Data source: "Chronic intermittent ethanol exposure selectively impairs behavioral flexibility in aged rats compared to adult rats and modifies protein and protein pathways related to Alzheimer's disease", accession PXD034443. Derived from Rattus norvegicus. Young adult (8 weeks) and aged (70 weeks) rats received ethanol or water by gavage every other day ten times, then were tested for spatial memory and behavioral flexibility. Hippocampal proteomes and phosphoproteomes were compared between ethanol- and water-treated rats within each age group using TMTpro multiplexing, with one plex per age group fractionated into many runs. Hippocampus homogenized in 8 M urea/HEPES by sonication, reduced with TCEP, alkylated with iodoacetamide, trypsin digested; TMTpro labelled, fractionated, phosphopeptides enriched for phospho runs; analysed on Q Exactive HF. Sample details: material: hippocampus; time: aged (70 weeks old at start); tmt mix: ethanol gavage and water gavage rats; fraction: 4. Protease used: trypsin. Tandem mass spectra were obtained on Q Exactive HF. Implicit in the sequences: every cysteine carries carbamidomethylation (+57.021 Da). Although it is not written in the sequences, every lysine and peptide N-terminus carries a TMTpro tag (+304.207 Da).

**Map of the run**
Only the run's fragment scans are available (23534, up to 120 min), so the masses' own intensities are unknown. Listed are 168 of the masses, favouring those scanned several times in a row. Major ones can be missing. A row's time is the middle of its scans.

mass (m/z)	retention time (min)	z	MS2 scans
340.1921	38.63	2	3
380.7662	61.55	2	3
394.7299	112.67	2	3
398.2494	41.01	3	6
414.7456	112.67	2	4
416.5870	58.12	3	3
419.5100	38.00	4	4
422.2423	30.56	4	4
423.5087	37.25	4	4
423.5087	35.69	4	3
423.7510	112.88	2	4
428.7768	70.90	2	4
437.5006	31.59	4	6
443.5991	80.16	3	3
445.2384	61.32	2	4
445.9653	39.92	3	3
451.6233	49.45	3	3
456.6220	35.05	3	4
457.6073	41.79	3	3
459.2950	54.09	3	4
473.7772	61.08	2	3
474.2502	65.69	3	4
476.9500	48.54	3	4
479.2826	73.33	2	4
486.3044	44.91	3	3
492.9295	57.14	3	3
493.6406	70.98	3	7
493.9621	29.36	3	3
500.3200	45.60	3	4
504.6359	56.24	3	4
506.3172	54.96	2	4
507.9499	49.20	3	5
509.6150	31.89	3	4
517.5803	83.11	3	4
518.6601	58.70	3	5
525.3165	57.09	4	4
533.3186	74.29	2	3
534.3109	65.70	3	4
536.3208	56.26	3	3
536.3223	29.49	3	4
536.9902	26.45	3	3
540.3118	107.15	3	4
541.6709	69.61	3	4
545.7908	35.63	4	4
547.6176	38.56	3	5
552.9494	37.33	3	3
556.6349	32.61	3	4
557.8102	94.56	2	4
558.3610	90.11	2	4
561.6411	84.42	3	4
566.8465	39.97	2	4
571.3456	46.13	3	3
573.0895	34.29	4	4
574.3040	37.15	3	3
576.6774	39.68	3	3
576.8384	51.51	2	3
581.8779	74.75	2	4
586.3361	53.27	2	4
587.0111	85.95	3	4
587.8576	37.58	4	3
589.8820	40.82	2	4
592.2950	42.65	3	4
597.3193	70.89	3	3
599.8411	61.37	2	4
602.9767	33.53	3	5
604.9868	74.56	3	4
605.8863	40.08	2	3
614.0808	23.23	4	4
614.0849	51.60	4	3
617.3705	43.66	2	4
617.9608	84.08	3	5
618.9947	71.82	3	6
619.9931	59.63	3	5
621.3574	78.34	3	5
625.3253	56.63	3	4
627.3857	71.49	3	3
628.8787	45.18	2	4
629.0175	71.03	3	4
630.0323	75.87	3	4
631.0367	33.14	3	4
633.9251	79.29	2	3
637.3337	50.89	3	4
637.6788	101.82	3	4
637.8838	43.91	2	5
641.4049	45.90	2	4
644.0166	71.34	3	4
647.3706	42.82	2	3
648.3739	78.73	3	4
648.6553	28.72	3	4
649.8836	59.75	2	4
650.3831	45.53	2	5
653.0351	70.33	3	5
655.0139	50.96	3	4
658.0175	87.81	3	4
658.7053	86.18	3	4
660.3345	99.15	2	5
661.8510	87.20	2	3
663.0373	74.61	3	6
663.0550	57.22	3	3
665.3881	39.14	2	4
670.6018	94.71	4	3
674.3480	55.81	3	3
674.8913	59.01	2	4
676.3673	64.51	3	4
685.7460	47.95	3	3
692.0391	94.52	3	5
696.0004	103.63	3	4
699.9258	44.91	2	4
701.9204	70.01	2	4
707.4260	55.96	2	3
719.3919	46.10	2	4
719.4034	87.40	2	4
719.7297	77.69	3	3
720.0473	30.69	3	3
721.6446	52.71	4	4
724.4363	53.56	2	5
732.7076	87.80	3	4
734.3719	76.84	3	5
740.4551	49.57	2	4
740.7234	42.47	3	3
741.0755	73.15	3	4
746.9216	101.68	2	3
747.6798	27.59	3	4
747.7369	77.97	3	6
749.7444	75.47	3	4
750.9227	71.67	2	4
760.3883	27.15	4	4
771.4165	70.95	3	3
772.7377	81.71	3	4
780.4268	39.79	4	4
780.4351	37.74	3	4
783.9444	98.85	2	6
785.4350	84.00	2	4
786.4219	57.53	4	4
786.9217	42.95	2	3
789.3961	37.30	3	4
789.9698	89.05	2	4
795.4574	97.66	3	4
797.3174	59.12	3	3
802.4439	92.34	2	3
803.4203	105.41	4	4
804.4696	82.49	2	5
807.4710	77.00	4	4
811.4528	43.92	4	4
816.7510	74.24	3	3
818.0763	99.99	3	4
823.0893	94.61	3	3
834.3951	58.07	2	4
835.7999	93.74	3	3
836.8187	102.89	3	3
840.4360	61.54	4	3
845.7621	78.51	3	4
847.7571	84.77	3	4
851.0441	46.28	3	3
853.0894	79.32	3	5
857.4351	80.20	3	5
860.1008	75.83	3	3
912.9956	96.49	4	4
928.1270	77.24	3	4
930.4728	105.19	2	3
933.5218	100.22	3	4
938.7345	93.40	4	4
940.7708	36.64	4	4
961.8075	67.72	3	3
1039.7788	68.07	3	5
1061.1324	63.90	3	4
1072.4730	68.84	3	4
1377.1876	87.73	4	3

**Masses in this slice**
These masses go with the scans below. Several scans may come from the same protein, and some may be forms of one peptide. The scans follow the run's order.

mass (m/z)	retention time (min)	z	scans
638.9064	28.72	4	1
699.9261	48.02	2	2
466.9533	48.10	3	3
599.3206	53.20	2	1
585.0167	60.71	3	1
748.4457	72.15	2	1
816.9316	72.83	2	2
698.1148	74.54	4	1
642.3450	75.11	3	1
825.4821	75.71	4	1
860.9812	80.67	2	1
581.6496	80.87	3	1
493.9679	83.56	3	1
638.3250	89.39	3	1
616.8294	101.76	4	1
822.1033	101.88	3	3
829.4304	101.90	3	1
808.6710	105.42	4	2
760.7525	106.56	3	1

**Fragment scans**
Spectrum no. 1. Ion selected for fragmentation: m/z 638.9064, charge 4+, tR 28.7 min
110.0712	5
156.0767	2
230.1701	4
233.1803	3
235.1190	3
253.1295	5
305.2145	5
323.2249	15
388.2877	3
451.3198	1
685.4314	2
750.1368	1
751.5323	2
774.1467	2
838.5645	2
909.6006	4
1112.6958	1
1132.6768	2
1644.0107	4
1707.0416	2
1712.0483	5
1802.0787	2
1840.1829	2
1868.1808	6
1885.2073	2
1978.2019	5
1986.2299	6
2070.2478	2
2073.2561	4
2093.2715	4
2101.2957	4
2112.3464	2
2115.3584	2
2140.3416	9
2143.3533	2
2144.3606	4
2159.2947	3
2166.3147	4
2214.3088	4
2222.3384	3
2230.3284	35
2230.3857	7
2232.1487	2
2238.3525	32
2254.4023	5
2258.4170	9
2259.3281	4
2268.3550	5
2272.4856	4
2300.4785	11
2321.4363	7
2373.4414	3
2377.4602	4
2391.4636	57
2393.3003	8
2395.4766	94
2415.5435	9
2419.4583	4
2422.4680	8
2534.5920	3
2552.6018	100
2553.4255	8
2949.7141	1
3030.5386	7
Fragment matches: no ion series assigned
Candidates: none found

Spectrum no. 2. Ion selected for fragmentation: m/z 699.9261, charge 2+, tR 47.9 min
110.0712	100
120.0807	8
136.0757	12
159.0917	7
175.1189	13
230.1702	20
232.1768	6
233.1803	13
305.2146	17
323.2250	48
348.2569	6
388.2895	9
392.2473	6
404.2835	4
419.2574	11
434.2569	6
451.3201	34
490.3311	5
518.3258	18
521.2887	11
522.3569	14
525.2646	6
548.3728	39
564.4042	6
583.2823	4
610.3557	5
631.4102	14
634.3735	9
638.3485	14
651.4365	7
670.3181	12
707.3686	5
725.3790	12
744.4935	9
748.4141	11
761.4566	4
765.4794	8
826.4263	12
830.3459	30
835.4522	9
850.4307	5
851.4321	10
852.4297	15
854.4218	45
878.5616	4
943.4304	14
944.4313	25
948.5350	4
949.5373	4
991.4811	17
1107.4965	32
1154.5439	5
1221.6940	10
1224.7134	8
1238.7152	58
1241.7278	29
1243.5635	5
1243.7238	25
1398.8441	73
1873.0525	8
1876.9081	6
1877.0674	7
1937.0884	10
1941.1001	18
Fragment matches:
305.2146  intact tag
392.2473  b1
451.3201  y1
521.2887  b2
564.4042  y2
634.3735  b3
651.4365  y3
748.4141  b4
765.4794  y4
835.4522  b5
878.5616  y5
948.5350  b6
949.5373  b6 13C
1398.8441  precursor
Candidates:
* SEINSLK [90%]
Protein: Peroxisomal membrane protein PEX14 (Pex14, Q642G4)

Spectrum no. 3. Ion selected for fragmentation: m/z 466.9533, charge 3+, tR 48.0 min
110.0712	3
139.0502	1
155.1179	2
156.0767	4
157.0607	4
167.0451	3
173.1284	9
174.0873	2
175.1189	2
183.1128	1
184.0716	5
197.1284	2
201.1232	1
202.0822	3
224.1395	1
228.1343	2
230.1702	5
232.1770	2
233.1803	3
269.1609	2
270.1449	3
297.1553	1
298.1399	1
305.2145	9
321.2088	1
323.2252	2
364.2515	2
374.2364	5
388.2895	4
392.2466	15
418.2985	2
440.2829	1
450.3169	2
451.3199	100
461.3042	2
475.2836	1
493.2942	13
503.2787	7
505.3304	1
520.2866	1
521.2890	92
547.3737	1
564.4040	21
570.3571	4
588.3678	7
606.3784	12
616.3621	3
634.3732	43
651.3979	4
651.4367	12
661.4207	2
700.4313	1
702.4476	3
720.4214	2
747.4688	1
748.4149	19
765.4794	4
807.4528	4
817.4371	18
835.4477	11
The same neutral mass as scan 2, in a different charge state and at about the same time. Recurring here: that scan's b2, b3, b4, b5, y1, y2, y3 and y4.
Fragment matches:
173.1284  SL-28 internal
174.0873  NS-28 internal
183.1128  SL-18 internal
184.0716  NS-18 internal
201.1232  SL internal
202.0822  NS internal
228.1343  IN internal
305.2145  intact tag
364.2515  a1
374.2364  y4-18(2+)
392.2466  b1
451.3199  y1
493.2942  a2
503.2787  b2-18
521.2890  b2
547.3737  y2-17
564.4040  y2
606.3784  a3
616.3621  b3-18
634.3732  b3
651.4367  y3
720.4214  a4
747.4688  y4-18
748.4149  b4
765.4794  y4
807.4528  a5
817.4371  b5-18
835.4477  b5
Candidates:
* SEINSLK [99%]
Protein: Peroxisomal membrane protein PEX14 (Pex14, Q642G4)

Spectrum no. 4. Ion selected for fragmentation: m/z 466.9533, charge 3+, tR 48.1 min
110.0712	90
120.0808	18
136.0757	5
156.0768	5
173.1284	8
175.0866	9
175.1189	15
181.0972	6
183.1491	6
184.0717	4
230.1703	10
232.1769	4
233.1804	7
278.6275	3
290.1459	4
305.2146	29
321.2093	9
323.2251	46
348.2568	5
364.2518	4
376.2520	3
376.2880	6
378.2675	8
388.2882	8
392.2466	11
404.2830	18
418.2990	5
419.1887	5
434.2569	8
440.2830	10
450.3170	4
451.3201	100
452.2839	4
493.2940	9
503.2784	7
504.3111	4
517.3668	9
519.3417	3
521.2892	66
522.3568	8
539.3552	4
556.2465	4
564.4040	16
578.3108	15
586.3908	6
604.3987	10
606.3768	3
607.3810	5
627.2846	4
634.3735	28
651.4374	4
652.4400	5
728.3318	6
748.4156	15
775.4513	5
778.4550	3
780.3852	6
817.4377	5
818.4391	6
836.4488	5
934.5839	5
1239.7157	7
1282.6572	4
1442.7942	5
The same precursor as scan 3 and at about the same time. The peaks in common include that scan's b1, b2, b3, b4, y1, y2 and y3.
Fragment matches:
305.2146  intact tag
364.2518  a1
392.2466  b1
451.3201  y1
493.2940  a2
503.2784  b2-18
504.3111  y6(2+)
521.2892  b2
564.4040  y2
606.3768  a3
634.3735  b3
651.4374  y3
748.4156  b4
817.4377  b5-18
Candidates:
* SEINSLK [99%]
Protein: Peroxisomal membrane protein PEX14 (Pex14, Q642G4)

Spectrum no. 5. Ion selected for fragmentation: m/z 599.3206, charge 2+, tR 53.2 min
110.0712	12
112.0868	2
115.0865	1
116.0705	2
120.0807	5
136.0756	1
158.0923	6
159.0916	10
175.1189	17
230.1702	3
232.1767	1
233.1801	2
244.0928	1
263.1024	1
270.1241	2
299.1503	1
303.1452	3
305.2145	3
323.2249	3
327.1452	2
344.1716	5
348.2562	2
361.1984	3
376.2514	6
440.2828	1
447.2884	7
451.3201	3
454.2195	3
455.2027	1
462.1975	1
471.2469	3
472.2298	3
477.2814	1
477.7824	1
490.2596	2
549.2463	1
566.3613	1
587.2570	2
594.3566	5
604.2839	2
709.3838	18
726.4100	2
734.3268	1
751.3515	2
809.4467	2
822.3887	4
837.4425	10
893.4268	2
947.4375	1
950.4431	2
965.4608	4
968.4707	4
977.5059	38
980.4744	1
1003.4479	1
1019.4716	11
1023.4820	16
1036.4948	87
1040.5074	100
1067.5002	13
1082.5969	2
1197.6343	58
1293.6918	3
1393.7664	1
Fragment matches:
112.0868  imm. R-17
120.0807  imm. F
158.0923  y1-17
159.0916  imm. W
175.1189  y1
305.2145  intact tag
344.1716  y2-17
348.2562  a1
361.1984  y2
376.2514  b1
447.2884  b2
462.1975  AFDQ internal
471.2469  y3-18
472.2298  y3-17
566.3613  a3
587.2570  y4-17
594.3566  b3
604.2839  y4
709.3838  b4
734.3268  y5-17
751.3515  y5
809.4467  a5
822.3887  y6
837.4425  b5
1197.6343  precursor
Candidates:
* AAFDQWR [99%]
Protein: Dihydropyrimidinase-related protein 2 (Dpysl2, P47942)

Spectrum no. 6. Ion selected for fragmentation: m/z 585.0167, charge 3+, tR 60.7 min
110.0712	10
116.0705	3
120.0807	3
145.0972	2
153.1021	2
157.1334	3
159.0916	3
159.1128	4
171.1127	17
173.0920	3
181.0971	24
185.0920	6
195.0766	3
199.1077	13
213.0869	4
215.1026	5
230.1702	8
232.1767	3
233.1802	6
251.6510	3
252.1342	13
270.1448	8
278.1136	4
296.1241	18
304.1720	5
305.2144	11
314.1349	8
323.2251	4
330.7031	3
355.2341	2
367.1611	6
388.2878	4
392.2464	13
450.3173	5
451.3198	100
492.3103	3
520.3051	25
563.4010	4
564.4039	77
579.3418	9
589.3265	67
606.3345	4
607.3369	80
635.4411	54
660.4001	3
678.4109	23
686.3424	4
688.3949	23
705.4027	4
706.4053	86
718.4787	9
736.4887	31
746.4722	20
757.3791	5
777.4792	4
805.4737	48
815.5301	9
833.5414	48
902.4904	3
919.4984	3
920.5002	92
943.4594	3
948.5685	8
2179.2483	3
Fragment matches:
145.0972  TA-28 internal
171.1127  PT-28 internal
173.0920  TA internal
181.0971  PT-18 internal
185.0920  DP-28 internal
199.1077  PT internal
213.0869  DP internal
215.1026  VD internal
252.1342  PTA-18 internal
270.1448  PTA internal
296.1241  DPT-18 internal
305.2144  intact tag
314.1349  DPT internal
392.2464  b1
451.3198  y1
492.3103  a2
520.3051  b2
564.4039  y2
579.3418  precursor-17(3+)
589.3265  b3-18
607.3369  b3
635.4411  y3
678.4109  a4
688.3949  b4-18
706.4053  b4
718.4787  y4-18
736.4887  y4
777.4792  a5
805.4737  b5
815.5301  y5-18
833.5414  y5
902.4904  b6-18
920.5002  b6
948.5685  y6
Candidates:
* SQSVVDPTALK [99%]
Protein: Clavesin-2 (Clvs2, A6JUQ6)

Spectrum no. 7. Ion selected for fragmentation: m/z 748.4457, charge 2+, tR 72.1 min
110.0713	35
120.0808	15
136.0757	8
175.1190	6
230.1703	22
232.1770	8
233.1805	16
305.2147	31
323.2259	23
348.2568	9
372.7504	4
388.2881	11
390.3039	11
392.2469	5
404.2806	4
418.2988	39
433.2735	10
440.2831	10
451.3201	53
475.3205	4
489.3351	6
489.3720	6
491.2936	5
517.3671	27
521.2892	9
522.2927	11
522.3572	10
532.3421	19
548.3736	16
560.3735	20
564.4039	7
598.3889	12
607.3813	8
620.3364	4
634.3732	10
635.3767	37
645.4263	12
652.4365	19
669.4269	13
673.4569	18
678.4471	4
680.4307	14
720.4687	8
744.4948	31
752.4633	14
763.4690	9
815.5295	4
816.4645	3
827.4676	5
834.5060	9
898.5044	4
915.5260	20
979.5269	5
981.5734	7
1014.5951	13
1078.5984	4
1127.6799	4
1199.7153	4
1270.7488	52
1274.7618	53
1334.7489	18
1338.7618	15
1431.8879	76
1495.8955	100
Fragment matches:
120.0808  imm. F
136.0757  imm. Y
305.2147  intact tag
390.3039  a1
418.2988  b1
451.3201  y1
489.3720  a2
517.3671  b2
598.3889  y2
652.4365  a3
669.4269  y3
680.4307  b3
752.4633  y4-64
763.4690  b4-64
816.4645  y4
827.4676  b4
834.5060  b5-64
898.5044  b5
915.5260  y5-64
979.5269  y5
981.5734  b6-64
1014.5951  y6-64
1078.5984  y6
1495.8955  precursor
Candidates:
* LVYM[Oxidation]AFK [99%]
Protein: Dihydropyrimidinase-related protein 2 (Dpysl2, P47942)

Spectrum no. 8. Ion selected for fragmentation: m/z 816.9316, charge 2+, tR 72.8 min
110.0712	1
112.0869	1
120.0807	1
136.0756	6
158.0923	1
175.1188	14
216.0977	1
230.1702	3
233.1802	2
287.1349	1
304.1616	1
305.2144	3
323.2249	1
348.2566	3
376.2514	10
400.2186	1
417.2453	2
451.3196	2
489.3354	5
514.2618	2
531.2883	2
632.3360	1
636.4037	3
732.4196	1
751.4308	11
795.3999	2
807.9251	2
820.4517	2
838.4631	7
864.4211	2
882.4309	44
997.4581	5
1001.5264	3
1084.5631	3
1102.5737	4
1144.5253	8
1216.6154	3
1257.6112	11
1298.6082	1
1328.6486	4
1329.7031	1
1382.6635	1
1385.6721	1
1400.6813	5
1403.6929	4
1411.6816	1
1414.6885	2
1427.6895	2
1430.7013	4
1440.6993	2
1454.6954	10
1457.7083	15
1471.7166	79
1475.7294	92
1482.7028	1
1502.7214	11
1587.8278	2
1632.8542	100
Fragment matches:
112.0869  imm. R-17
120.0807  imm. F
136.0756  imm. Y
158.0923  y1-17
175.1188  y1
287.1349  y2-17
304.1616  y2
305.2144  intact tag
348.2566  a1
376.2514  b1
400.2186  y3-17
417.2453  y3
489.3354  b2
514.2618  y4-17
531.2883  y4
632.3360  y5
636.4037  b3
751.4308  b4
795.3999  y6
807.9251  precursor-18(2+)
820.4517  b5-18
838.4631  b5
864.4211  y7-18
882.4309  y7
997.4581  y8
1001.5264  b6
1084.5631  b7-18
1102.5737  b7
1144.5253  y9
1216.6154  b8
1257.6112  y10
1329.7031  b9
1632.8542  precursor
Candidates:
* ALFDSYTNLER [99%]
Protein: RCG22366, isoform CRA_b (Abi2, A6IPC6)

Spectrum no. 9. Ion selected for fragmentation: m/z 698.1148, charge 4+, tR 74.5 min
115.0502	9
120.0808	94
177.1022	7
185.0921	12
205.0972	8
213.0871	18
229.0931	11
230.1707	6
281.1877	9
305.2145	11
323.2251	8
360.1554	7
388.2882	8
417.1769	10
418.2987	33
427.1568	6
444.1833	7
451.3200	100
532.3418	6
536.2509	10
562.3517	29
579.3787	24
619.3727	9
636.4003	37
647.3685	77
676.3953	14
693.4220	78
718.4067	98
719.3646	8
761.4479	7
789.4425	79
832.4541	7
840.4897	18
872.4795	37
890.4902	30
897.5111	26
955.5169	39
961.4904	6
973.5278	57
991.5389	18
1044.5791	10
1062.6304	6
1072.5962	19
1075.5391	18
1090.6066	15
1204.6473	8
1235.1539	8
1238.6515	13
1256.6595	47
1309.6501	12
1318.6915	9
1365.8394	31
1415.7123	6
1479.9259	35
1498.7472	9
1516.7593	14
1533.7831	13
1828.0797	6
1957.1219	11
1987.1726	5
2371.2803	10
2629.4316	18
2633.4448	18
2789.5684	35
Fragment matches:
115.0502  GG internal
120.0808  imm. F
177.1022  FG-28 internal
185.0921  PD-28 internal
205.0972  FG internal
213.0871  PD internal
229.0931  NN internal
305.2145  intact tag
360.1554  PDF internal
417.1769  PDFG internal
418.2987  b1
444.1833  NNNT internal
451.3200  y1
532.3418  b3
562.3517  y2-17
579.3787  y2
619.3727  y3-17
636.4003  y3
647.3685  b4
676.3953  y4-17
693.4220  y4
718.4067  b5
761.4479  a6
789.4425  b6
840.4897  y5
872.4795  b7-18
890.4902  b7
897.5111  y6
973.5278  b8-18
991.5389  b8
1044.5791  y7
1072.5962  b9-18
1090.6066  b9
1204.6473  b10
1238.6515  y9-18
1256.6595  y9
1318.6915  b11
1415.7123  b12-17
1516.7593  b13-17
1533.7831  b13
Candidates:
* IGGDAATTVNNNTPDFGFGGQK [99%]
Protein: Far upstream element-binding protein 2 (Khsrp, Q99PF5)

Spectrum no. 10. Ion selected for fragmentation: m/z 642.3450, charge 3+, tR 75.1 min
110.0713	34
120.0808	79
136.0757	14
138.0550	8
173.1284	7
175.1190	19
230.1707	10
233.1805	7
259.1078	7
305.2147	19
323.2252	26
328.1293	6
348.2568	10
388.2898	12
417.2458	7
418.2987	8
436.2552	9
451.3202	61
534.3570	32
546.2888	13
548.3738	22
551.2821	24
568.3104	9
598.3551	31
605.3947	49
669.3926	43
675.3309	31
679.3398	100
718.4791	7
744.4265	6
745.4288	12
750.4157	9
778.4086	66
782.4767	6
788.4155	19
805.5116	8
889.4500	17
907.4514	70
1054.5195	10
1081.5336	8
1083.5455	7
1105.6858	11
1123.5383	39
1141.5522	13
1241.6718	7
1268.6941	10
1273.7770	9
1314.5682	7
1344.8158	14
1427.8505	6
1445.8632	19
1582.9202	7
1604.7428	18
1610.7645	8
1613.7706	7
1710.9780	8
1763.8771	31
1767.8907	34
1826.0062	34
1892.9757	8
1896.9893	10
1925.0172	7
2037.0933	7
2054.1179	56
Fragment matches:
120.0808  imm. F
305.2147  intact tag
436.2552  b1
451.3202  y1
534.3570  y2-64
551.2821  b2
598.3551  y2
605.3947  y3-64
669.3926  y3
679.3398  b3
718.4791  y4-64
750.4157  a4
778.4086  b4
782.4767  y4
805.5116  y5-64
907.4514  b5
1054.5195  b6
1123.5383  b7-18
1141.5522  b7
Candidates:
* MDQVEFSIAM[Oxidation]K via the M+2 peak [99%]
Protein: Intersectin-1 (Itsn1, Q9WVE9)

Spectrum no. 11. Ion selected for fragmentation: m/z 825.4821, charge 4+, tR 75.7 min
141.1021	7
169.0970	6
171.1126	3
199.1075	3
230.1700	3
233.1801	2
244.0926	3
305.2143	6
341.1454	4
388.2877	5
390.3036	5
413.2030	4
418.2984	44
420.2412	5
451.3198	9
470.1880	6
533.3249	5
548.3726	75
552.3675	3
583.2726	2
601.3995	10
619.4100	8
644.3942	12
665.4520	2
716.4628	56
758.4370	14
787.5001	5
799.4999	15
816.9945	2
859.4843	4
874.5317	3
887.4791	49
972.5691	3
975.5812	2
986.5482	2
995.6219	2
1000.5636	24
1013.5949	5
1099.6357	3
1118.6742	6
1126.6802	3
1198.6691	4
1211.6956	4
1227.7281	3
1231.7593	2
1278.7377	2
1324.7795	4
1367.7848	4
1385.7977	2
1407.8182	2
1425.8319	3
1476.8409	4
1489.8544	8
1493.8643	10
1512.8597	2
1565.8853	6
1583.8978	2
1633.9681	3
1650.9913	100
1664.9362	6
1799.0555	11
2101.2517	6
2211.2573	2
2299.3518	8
Fragment matches:
141.1021  PA-28 internal
169.0970  PA internal
171.1126  PT-28 internal
199.1075  PT internal
244.0926  EN internal
305.2143  intact tag
341.1454  PEN internal
390.3036  a1
413.2030  PVTD internal
418.2984  b1
451.3198  y1
470.1880  PENE internal
548.3726  y2
583.2726  PENEI internal
601.3995  y3-18
619.4100  y3
644.3942  b3
716.4628  y4
758.4370  b4
787.5001  y5
799.4999  PTPAK internal
859.4843  a5
874.5317  y6
887.4791  b5
972.5691  a6
975.5812  y7
1000.5636  b6
1198.6691  b8
1385.7977  y11-18
1799.0555  b11
2101.2517  y15
2211.2573  b15
2299.3518  y17
Candidates:
* IPENEIPTPAKPVTDLTSAPAPK [99%]
Protein: Intersectin-1 (Itsn1, Q9WVE9)

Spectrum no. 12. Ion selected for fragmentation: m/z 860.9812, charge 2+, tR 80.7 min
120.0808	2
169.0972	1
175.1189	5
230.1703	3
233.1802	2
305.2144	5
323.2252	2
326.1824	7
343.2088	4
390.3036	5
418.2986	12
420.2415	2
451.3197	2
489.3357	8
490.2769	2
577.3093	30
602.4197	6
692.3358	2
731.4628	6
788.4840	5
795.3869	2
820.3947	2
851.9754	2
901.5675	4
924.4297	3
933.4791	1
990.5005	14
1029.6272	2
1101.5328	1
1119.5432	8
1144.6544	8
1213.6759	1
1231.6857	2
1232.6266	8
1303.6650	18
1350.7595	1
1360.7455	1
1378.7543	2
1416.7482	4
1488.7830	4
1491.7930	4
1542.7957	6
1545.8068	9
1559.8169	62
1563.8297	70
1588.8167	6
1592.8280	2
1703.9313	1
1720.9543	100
Fragment matches:
120.0808  imm. F
175.1189  y1
305.2144  intact tag
326.1824  y3-17
343.2088  y3
390.3036  a1
418.2986  b1
489.3357  b2
490.2769  y4
577.3093  y5
602.4197  b3
692.3358  y6
731.4628  b4
788.4840  b5
820.3947  y7
851.9754  precursor-18(2+)
901.5675  b6
933.4791  y8
990.5005  y9
1029.6272  b7
1101.5328  y10-18
1119.5432  y10
1144.6544  b8
1213.6759  b9-18
1231.6857  b9
1232.6266  y11
1303.6650  y12
1350.7595  a10
1360.7455  b10-18
1378.7543  b10
1720.9543  precursor
Candidates:
* LAIEGLQDSFPAR [99%]
Protein: Clavesin-2 (Clvs2, A6JUQ6) (or a close relative)

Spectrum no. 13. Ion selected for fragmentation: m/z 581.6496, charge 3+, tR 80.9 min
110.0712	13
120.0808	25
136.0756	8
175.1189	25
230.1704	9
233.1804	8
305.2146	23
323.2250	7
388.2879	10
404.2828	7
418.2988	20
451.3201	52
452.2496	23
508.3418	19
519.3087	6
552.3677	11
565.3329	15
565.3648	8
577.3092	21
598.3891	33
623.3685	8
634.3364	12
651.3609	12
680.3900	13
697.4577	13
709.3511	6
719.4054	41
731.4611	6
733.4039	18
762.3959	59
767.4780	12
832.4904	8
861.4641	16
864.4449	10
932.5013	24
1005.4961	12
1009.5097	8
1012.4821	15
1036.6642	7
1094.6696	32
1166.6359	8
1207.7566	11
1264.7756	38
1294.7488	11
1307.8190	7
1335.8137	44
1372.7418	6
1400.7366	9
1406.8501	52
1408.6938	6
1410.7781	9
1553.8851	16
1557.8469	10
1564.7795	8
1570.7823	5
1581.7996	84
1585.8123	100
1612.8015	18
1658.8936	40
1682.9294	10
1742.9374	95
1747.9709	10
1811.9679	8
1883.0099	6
Fragment matches: no ion series assigned
Candidates: not identified

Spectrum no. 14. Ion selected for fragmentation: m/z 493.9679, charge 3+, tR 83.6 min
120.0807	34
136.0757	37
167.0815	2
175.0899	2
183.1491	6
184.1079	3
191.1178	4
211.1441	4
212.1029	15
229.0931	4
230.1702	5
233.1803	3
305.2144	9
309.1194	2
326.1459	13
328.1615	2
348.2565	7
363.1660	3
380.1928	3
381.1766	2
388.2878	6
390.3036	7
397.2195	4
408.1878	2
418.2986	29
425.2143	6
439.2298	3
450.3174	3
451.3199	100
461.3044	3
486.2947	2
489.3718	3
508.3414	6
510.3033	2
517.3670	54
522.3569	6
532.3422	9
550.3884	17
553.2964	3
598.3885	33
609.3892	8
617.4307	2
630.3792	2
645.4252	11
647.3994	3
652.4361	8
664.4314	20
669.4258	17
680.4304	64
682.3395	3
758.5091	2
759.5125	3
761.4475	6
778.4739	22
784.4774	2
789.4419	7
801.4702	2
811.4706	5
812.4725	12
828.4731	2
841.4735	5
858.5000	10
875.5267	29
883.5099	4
Against scan 7, the neutral mass is about 15.99 Da lighter. The peaks in common include scan 7's b1, b2, b3, y1, y2 and y3. Moved by the same mass: that scan's b4 to 811.4706.
Fragment matches:
120.0807  imm. F
136.0757  imm. Y
305.2144  intact tag
390.3036  a1
418.2986  b1
451.3199  y1
489.3718  a2
517.3670  b2
598.3885  y2
652.4361  a3
669.4258  y3
680.4304  b3
811.4706  b4
Candidates:
* LVYMAFK [99%]
Protein: Dihydropyrimidinase-related protein 2 (Dpysl2, P47942)

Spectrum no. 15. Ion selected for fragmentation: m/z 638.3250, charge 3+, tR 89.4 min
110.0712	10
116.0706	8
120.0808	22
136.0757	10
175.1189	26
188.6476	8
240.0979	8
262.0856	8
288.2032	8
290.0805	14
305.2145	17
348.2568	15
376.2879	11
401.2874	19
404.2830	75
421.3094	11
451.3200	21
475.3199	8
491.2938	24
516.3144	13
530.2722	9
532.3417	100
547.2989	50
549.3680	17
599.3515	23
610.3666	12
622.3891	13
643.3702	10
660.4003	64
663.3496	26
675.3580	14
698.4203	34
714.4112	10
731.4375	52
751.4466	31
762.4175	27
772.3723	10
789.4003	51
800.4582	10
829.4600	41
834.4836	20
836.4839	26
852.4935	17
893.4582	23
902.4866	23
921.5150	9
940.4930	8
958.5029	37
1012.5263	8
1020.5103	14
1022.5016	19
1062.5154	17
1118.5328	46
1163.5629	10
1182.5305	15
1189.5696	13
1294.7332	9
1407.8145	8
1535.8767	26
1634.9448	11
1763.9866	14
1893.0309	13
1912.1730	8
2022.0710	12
Fragment matches:
175.1189  y1
288.2032  y2
305.2145  intact tag
376.2879  a1
401.2874  y3
404.2830  b1
516.3144  y4
532.3417  b2
599.3515  y5-64
643.3702  b3-17
660.4003  b3
663.3496  y5
698.4203  y6-64
714.4112  b4-17
731.4375  b4
762.4175  y6
829.4600  y7-64
893.4582  y7
958.5029  y8-64
1020.5103  b6
1022.5016  y8
1118.5328  y9-64
1182.5305  y9
1189.5696  y10-64
Candidates:
* VQQACEMVM[Oxidation]DILR [99%]
Protein: Far upstream element-binding protein 2 (Khsrp, Q99PF5)

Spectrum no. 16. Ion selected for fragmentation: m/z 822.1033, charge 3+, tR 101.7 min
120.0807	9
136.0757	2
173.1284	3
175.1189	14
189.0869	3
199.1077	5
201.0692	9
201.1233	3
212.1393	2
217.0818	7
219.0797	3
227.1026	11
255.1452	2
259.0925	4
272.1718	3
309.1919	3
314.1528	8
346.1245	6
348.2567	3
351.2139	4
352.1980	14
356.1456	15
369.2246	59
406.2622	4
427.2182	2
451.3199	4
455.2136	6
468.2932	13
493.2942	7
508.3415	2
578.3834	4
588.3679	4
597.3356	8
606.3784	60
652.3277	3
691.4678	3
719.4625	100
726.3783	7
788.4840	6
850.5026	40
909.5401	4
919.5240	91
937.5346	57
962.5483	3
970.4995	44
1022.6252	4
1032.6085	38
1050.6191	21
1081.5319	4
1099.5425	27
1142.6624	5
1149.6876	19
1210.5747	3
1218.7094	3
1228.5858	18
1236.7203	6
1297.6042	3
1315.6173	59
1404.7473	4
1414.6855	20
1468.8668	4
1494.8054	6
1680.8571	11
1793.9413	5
Fragment matches:
120.0807  imm. F
173.1284  SL-28 internal
175.1189  y1
189.0869  SE-28 internal
199.1077  PE-28 internal
201.0692  MS-18 internal
201.1233  SL internal
217.0818  SE internal
219.0797  MS internal
227.1026  PE internal
255.1452  y2-17
259.0925  EE internal
272.1718  y2
346.1245  SEE internal
351.2139  y3-18
352.1980  y3-17
356.1456  PEE internal
369.2246  y3
406.2622  b1
455.2136  PEEV internal
468.2932  y4
493.2942  b2
578.3834  a3
588.3679  b3-18
597.3356  y5
606.3784  b3
691.4678  a4
719.4625  b4
726.3783  y6
850.5026  b5
909.5401  a6
919.5240  b6-18
937.5346  b6
970.4995  y8
1022.6252  a7
1032.6085  b7-18
1050.6191  b7
1081.5319  y9-18
1099.5425  y9
1149.6876  b8
1210.5747  y10-18
1218.7094  b9-18
1228.5858  y10
1236.7203  b9
1297.6042  y11-18
1315.6173  y11
1414.6855  y12
1494.8054  b11
Candidates:
* TSLIMSLVSEEFPEEVPPR [99%]
Protein: Mitochondrial Rho GTPase (Rhot1, A1L1L6)

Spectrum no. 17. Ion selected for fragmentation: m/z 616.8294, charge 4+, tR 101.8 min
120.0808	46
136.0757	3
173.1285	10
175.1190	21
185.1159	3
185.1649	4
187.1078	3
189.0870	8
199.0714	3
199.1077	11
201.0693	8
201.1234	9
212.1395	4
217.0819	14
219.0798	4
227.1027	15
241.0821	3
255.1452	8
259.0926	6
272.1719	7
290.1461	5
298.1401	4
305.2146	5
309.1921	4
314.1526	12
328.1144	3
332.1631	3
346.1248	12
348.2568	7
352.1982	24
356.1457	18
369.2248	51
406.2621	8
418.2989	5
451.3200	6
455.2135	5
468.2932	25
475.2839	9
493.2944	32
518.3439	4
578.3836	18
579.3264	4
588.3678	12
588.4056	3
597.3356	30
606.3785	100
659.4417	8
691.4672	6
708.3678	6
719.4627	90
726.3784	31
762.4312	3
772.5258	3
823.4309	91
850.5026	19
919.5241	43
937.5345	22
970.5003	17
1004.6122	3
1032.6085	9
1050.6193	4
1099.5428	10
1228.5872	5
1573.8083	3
Same neutral mass as scan 16, at another charge and at about the same time. Recurring here: scan 16's y2, y3, y4, y5, y6, y8, y9 and y10.
Fragment matches:
120.0808  imm. F
173.1285  SL-28 internal
175.1190  y1
185.1159  y3(2+)
187.1078  VS internal
189.0870  SE-28 internal
199.0714  SE-18 internal
199.1077  PE-28 internal
201.0693  MS-18 internal
201.1234  SL internal
217.0819  SE internal
219.0798  MS internal
227.1027  PE internal
241.0821  EE-18 internal
255.1452  y2-17
259.0926  EE internal
272.1719  y2
305.2146  intact tag
314.1526  IMS-18 internal
328.1144  SEE-18 internal
332.1631  IMS internal
346.1248  SEE internal
352.1982  y3-17
356.1457  PEE internal
369.2248  y3
406.2621  b1
455.2135  PEEV internal
468.2932  y4
475.2839  b2-18
493.2944  b2
578.3836  a3
579.3264  y5-18
588.3678  b3-18
597.3356  y5
606.3785  b3
691.4672  a4
708.3678  y6-18
719.4627  b4
726.3784  y6
823.4309  y7
850.5026  b5
919.5241  b6-18
937.5345  b6
970.5003  y8
1032.6085  b7-18
1050.6193  b7
1099.5428  y9
1228.5872  y10
Candidates:
* TSLIMSLVSEEFPEEVPPR [99%]
Protein: Mitochondrial Rho GTPase (Rhot1, A1L1L6)

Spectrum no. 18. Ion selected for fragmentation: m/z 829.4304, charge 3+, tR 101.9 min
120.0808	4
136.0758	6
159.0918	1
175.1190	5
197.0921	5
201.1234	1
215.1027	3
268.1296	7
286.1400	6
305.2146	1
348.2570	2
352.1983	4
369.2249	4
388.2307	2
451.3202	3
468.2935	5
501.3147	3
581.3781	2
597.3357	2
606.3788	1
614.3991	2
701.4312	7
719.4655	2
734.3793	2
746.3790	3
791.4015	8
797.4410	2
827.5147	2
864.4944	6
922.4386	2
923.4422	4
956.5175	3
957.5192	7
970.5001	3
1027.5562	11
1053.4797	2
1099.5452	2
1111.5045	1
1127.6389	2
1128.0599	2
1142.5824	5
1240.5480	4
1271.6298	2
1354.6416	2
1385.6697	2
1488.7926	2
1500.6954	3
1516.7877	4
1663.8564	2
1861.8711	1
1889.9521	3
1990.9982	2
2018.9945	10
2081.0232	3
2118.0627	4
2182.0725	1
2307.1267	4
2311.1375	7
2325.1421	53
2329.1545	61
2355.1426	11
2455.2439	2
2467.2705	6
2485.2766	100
Fragment matches:
120.0808  imm. F
175.1190  y1
305.2146  intact tag
352.1983  y3-17
369.2249  y3
468.2935  y4
597.3357  y5
606.3788  b3
719.4655  b4
970.5001  y8
1099.5452  y9
1488.7926  a11
1516.7877  b11
1663.8564  b12
1889.9521  b14
1990.9982  a15
2018.9945  b15
2081.0232  y18
2118.0627  b16
Candidates:
* TSLIMSLVSEEFPEEVPPR, carrying a sodium ion in place of a proton (+21.982 Da) at an undetermined site [40%]
Protein: Mitochondrial Rho GTPase (Rhot1, A1L1L6), if the peptide is right

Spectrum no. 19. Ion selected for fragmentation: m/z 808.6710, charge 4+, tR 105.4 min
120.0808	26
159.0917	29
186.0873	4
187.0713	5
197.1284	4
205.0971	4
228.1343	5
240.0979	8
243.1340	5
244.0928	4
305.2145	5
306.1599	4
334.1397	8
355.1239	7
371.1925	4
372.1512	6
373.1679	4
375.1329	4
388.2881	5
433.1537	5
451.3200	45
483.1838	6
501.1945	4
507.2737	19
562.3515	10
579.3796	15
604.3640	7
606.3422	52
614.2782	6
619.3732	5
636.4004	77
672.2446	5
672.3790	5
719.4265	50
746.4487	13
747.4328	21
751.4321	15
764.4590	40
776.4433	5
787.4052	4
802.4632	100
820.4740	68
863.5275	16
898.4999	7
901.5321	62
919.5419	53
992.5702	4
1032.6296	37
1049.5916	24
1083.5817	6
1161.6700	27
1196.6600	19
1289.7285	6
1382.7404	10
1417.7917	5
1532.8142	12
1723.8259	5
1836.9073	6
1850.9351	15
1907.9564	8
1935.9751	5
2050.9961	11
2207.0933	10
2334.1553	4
Fragment matches:
120.0808  imm. F
159.0917  imm. W
186.0873  QG internal
187.0713  GE internal
205.0971  FG internal
228.1343  VQ internal
243.1340  LE internal
244.0928  QD internal
305.2145  intact tag
334.1397  FGE internal
371.1925  LEQ internal
372.1512  QQD internal
373.1679  WW internal
375.1329  QDM internal
433.1537  DMW internal
451.3200  y1
501.1945  EQQD internal
507.2737  b2
562.3515  y2-17
579.3796  y2
606.3422  b3
619.3732  y3-17
636.4004  y3
719.4265  b4
746.4487  y4-18
747.4328  y4-17
764.4590  y4
802.4632  b5-18
820.4740  b5
863.5275  y5
901.5321  b6-18
919.5419  b6
992.5702  y6
1032.6296  b7
1049.5916  y7
1161.6700  b8
1196.6600  y8
1289.7285  b9
1382.7404  y9
1417.7917  b10
1532.8142  b11
Candidates:
* SDVITVLEQQDMWWFGEVQGQK [99%]
Protein: Intersectin-1 (Itsn1, Q9WVE9)

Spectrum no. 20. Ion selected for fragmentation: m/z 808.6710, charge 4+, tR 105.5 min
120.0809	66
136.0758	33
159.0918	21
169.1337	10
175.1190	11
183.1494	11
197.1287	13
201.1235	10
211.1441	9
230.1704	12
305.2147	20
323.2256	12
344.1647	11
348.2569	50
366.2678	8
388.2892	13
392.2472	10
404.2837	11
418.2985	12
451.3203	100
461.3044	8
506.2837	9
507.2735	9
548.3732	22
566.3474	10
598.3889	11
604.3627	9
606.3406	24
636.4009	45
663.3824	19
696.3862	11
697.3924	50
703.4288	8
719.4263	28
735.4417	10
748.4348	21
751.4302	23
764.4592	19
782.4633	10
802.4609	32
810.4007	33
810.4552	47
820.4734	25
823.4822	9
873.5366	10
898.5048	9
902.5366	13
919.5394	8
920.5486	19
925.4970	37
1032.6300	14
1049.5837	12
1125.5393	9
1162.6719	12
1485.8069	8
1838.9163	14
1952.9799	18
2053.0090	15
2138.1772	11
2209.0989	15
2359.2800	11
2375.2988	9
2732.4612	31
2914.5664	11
The same precursor as scan 19 and at about the same time. Shared peaks include scan 19's b4, b5, b6, b7, y1, y3, y4 and y7.
Fragment matches:
120.0809  imm. F
159.0918  imm. W
305.2147  intact tag
392.2472  b1
451.3203  y1
507.2735  b2
606.3406  b3
636.4009  y3
719.4263  b4
764.4592  y4
802.4609  b5-18
820.4734  b5
919.5394  b6
1032.6300  b7
1049.5837  y7
2053.0090  y14-18
Candidates:
* SDVITVLEQQDMWWFGEVQGQK [98%]
Protein: Intersectin-1 (Itsn1, Q9WVE9)

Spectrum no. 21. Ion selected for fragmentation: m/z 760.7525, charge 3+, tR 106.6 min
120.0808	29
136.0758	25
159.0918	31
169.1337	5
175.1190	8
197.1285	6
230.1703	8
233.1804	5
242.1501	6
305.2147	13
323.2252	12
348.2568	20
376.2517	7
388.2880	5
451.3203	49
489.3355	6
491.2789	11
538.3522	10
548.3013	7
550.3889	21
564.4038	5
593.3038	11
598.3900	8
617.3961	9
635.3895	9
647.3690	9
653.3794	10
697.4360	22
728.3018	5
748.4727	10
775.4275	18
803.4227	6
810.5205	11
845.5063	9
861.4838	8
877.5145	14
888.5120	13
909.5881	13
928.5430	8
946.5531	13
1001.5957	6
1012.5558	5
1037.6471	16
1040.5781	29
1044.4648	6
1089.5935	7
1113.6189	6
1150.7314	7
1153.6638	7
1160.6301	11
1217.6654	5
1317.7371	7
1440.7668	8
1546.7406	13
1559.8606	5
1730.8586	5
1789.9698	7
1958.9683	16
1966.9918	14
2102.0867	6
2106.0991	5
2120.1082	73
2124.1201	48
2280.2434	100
Fragment matches:
120.0808  imm. F
305.2147  intact tag
348.2568  a1
376.2517  b1
451.3203  y1
491.2789  b2
550.3889  y2
1317.7371  y9
1546.7406  b11
1559.8606  y11
1730.8586  b13
1789.9698  y13
2280.2434  precursor
Candidates:
* ADMVIEAVFEDLAVK + a sodium ion in place of a proton (+21.982 Da) (site open) [90%]
Protein: Trifunctional enzyme subunit alpha, mitochondrial (Hadha, Q64428)

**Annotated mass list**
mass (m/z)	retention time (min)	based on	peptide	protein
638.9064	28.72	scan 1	not assigned	-
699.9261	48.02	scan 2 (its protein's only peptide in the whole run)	SEINSLK	Pex14 (rests on one peptide)
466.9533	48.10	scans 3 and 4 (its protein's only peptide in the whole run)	SEINSLK	Pex14 (rests on one peptide)
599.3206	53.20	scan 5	AAFDQWR	Dpysl2
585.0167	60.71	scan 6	SQSVVDPTALK	Clvs2
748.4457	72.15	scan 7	LVYM[Oxidation]AFK	Dpysl2
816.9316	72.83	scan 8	ALFDSYTNLER	Abi2
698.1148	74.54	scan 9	IGGDAATTVNNNTPDFGFGGQK	Khsrp
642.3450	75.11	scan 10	MDQVEFSIAM[Oxidation]K via the M+2 peak	Itsn1
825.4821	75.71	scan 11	IPENEIPTPAKPVTDLTSAPAPK	Itsn1
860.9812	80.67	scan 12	LAIEGLQDSFPAR	Clvs2 (or a close relative)
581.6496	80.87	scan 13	not assigned	-
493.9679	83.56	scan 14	LVYMAFK	Dpysl2
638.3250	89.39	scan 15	VQQACEMVM[Oxidation]DILR	Khsrp
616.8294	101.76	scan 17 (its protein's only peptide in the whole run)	TSLIMSLVSEEFPEEVPPR	Rhot1 (rests on one peptide)
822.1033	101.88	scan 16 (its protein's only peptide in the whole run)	TSLIMSLVSEEFPEEVPPR	Rhot1 (rests on one peptide)
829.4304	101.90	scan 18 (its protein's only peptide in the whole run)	TSLIMSLVSEEFPEEVPPR plus a sodium ion in place of a proton (+21.982 Da), site not determined (only a guess)	Rhot1, if the peptide is right (rests on one peptide)
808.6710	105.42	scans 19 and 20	SDVITVLEQQDMWWFGEVQGQK	Itsn1
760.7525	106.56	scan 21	ADMVIEAVFEDLAVK with a sodium ion in place of a proton (+21.982 Da); the site is not settled	Hadha

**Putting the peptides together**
- Scans 5, 7 and 14: 2 peptides of Dihydropyrimidinase-related protein 2 (Dpysl2, P47942). These scans cover residues 118-124 and 165-171 of its 572 residues.
- Scans 6 and 12: 2 peptides of Clavesin-2 (Clvs2, A6JUQ6). These scans cover residues 182-194 and 300-310 of its 327 residues. 1 of the peptides could also come from a close relative.
- Scans 9 and 15: 2 peptides of Far upstream element-binding protein 2 (Khsrp, Q99PF5). These scans cover residues 89-110 and 293-305 of its 721 residues.
- Scans 10, 11, 19 and 20: 3 peptides of Intersectin-1 (Itsn1, Q9WVE9). These scans cover residues 73-83, 796-818 and 929-950 of its 1713 residues.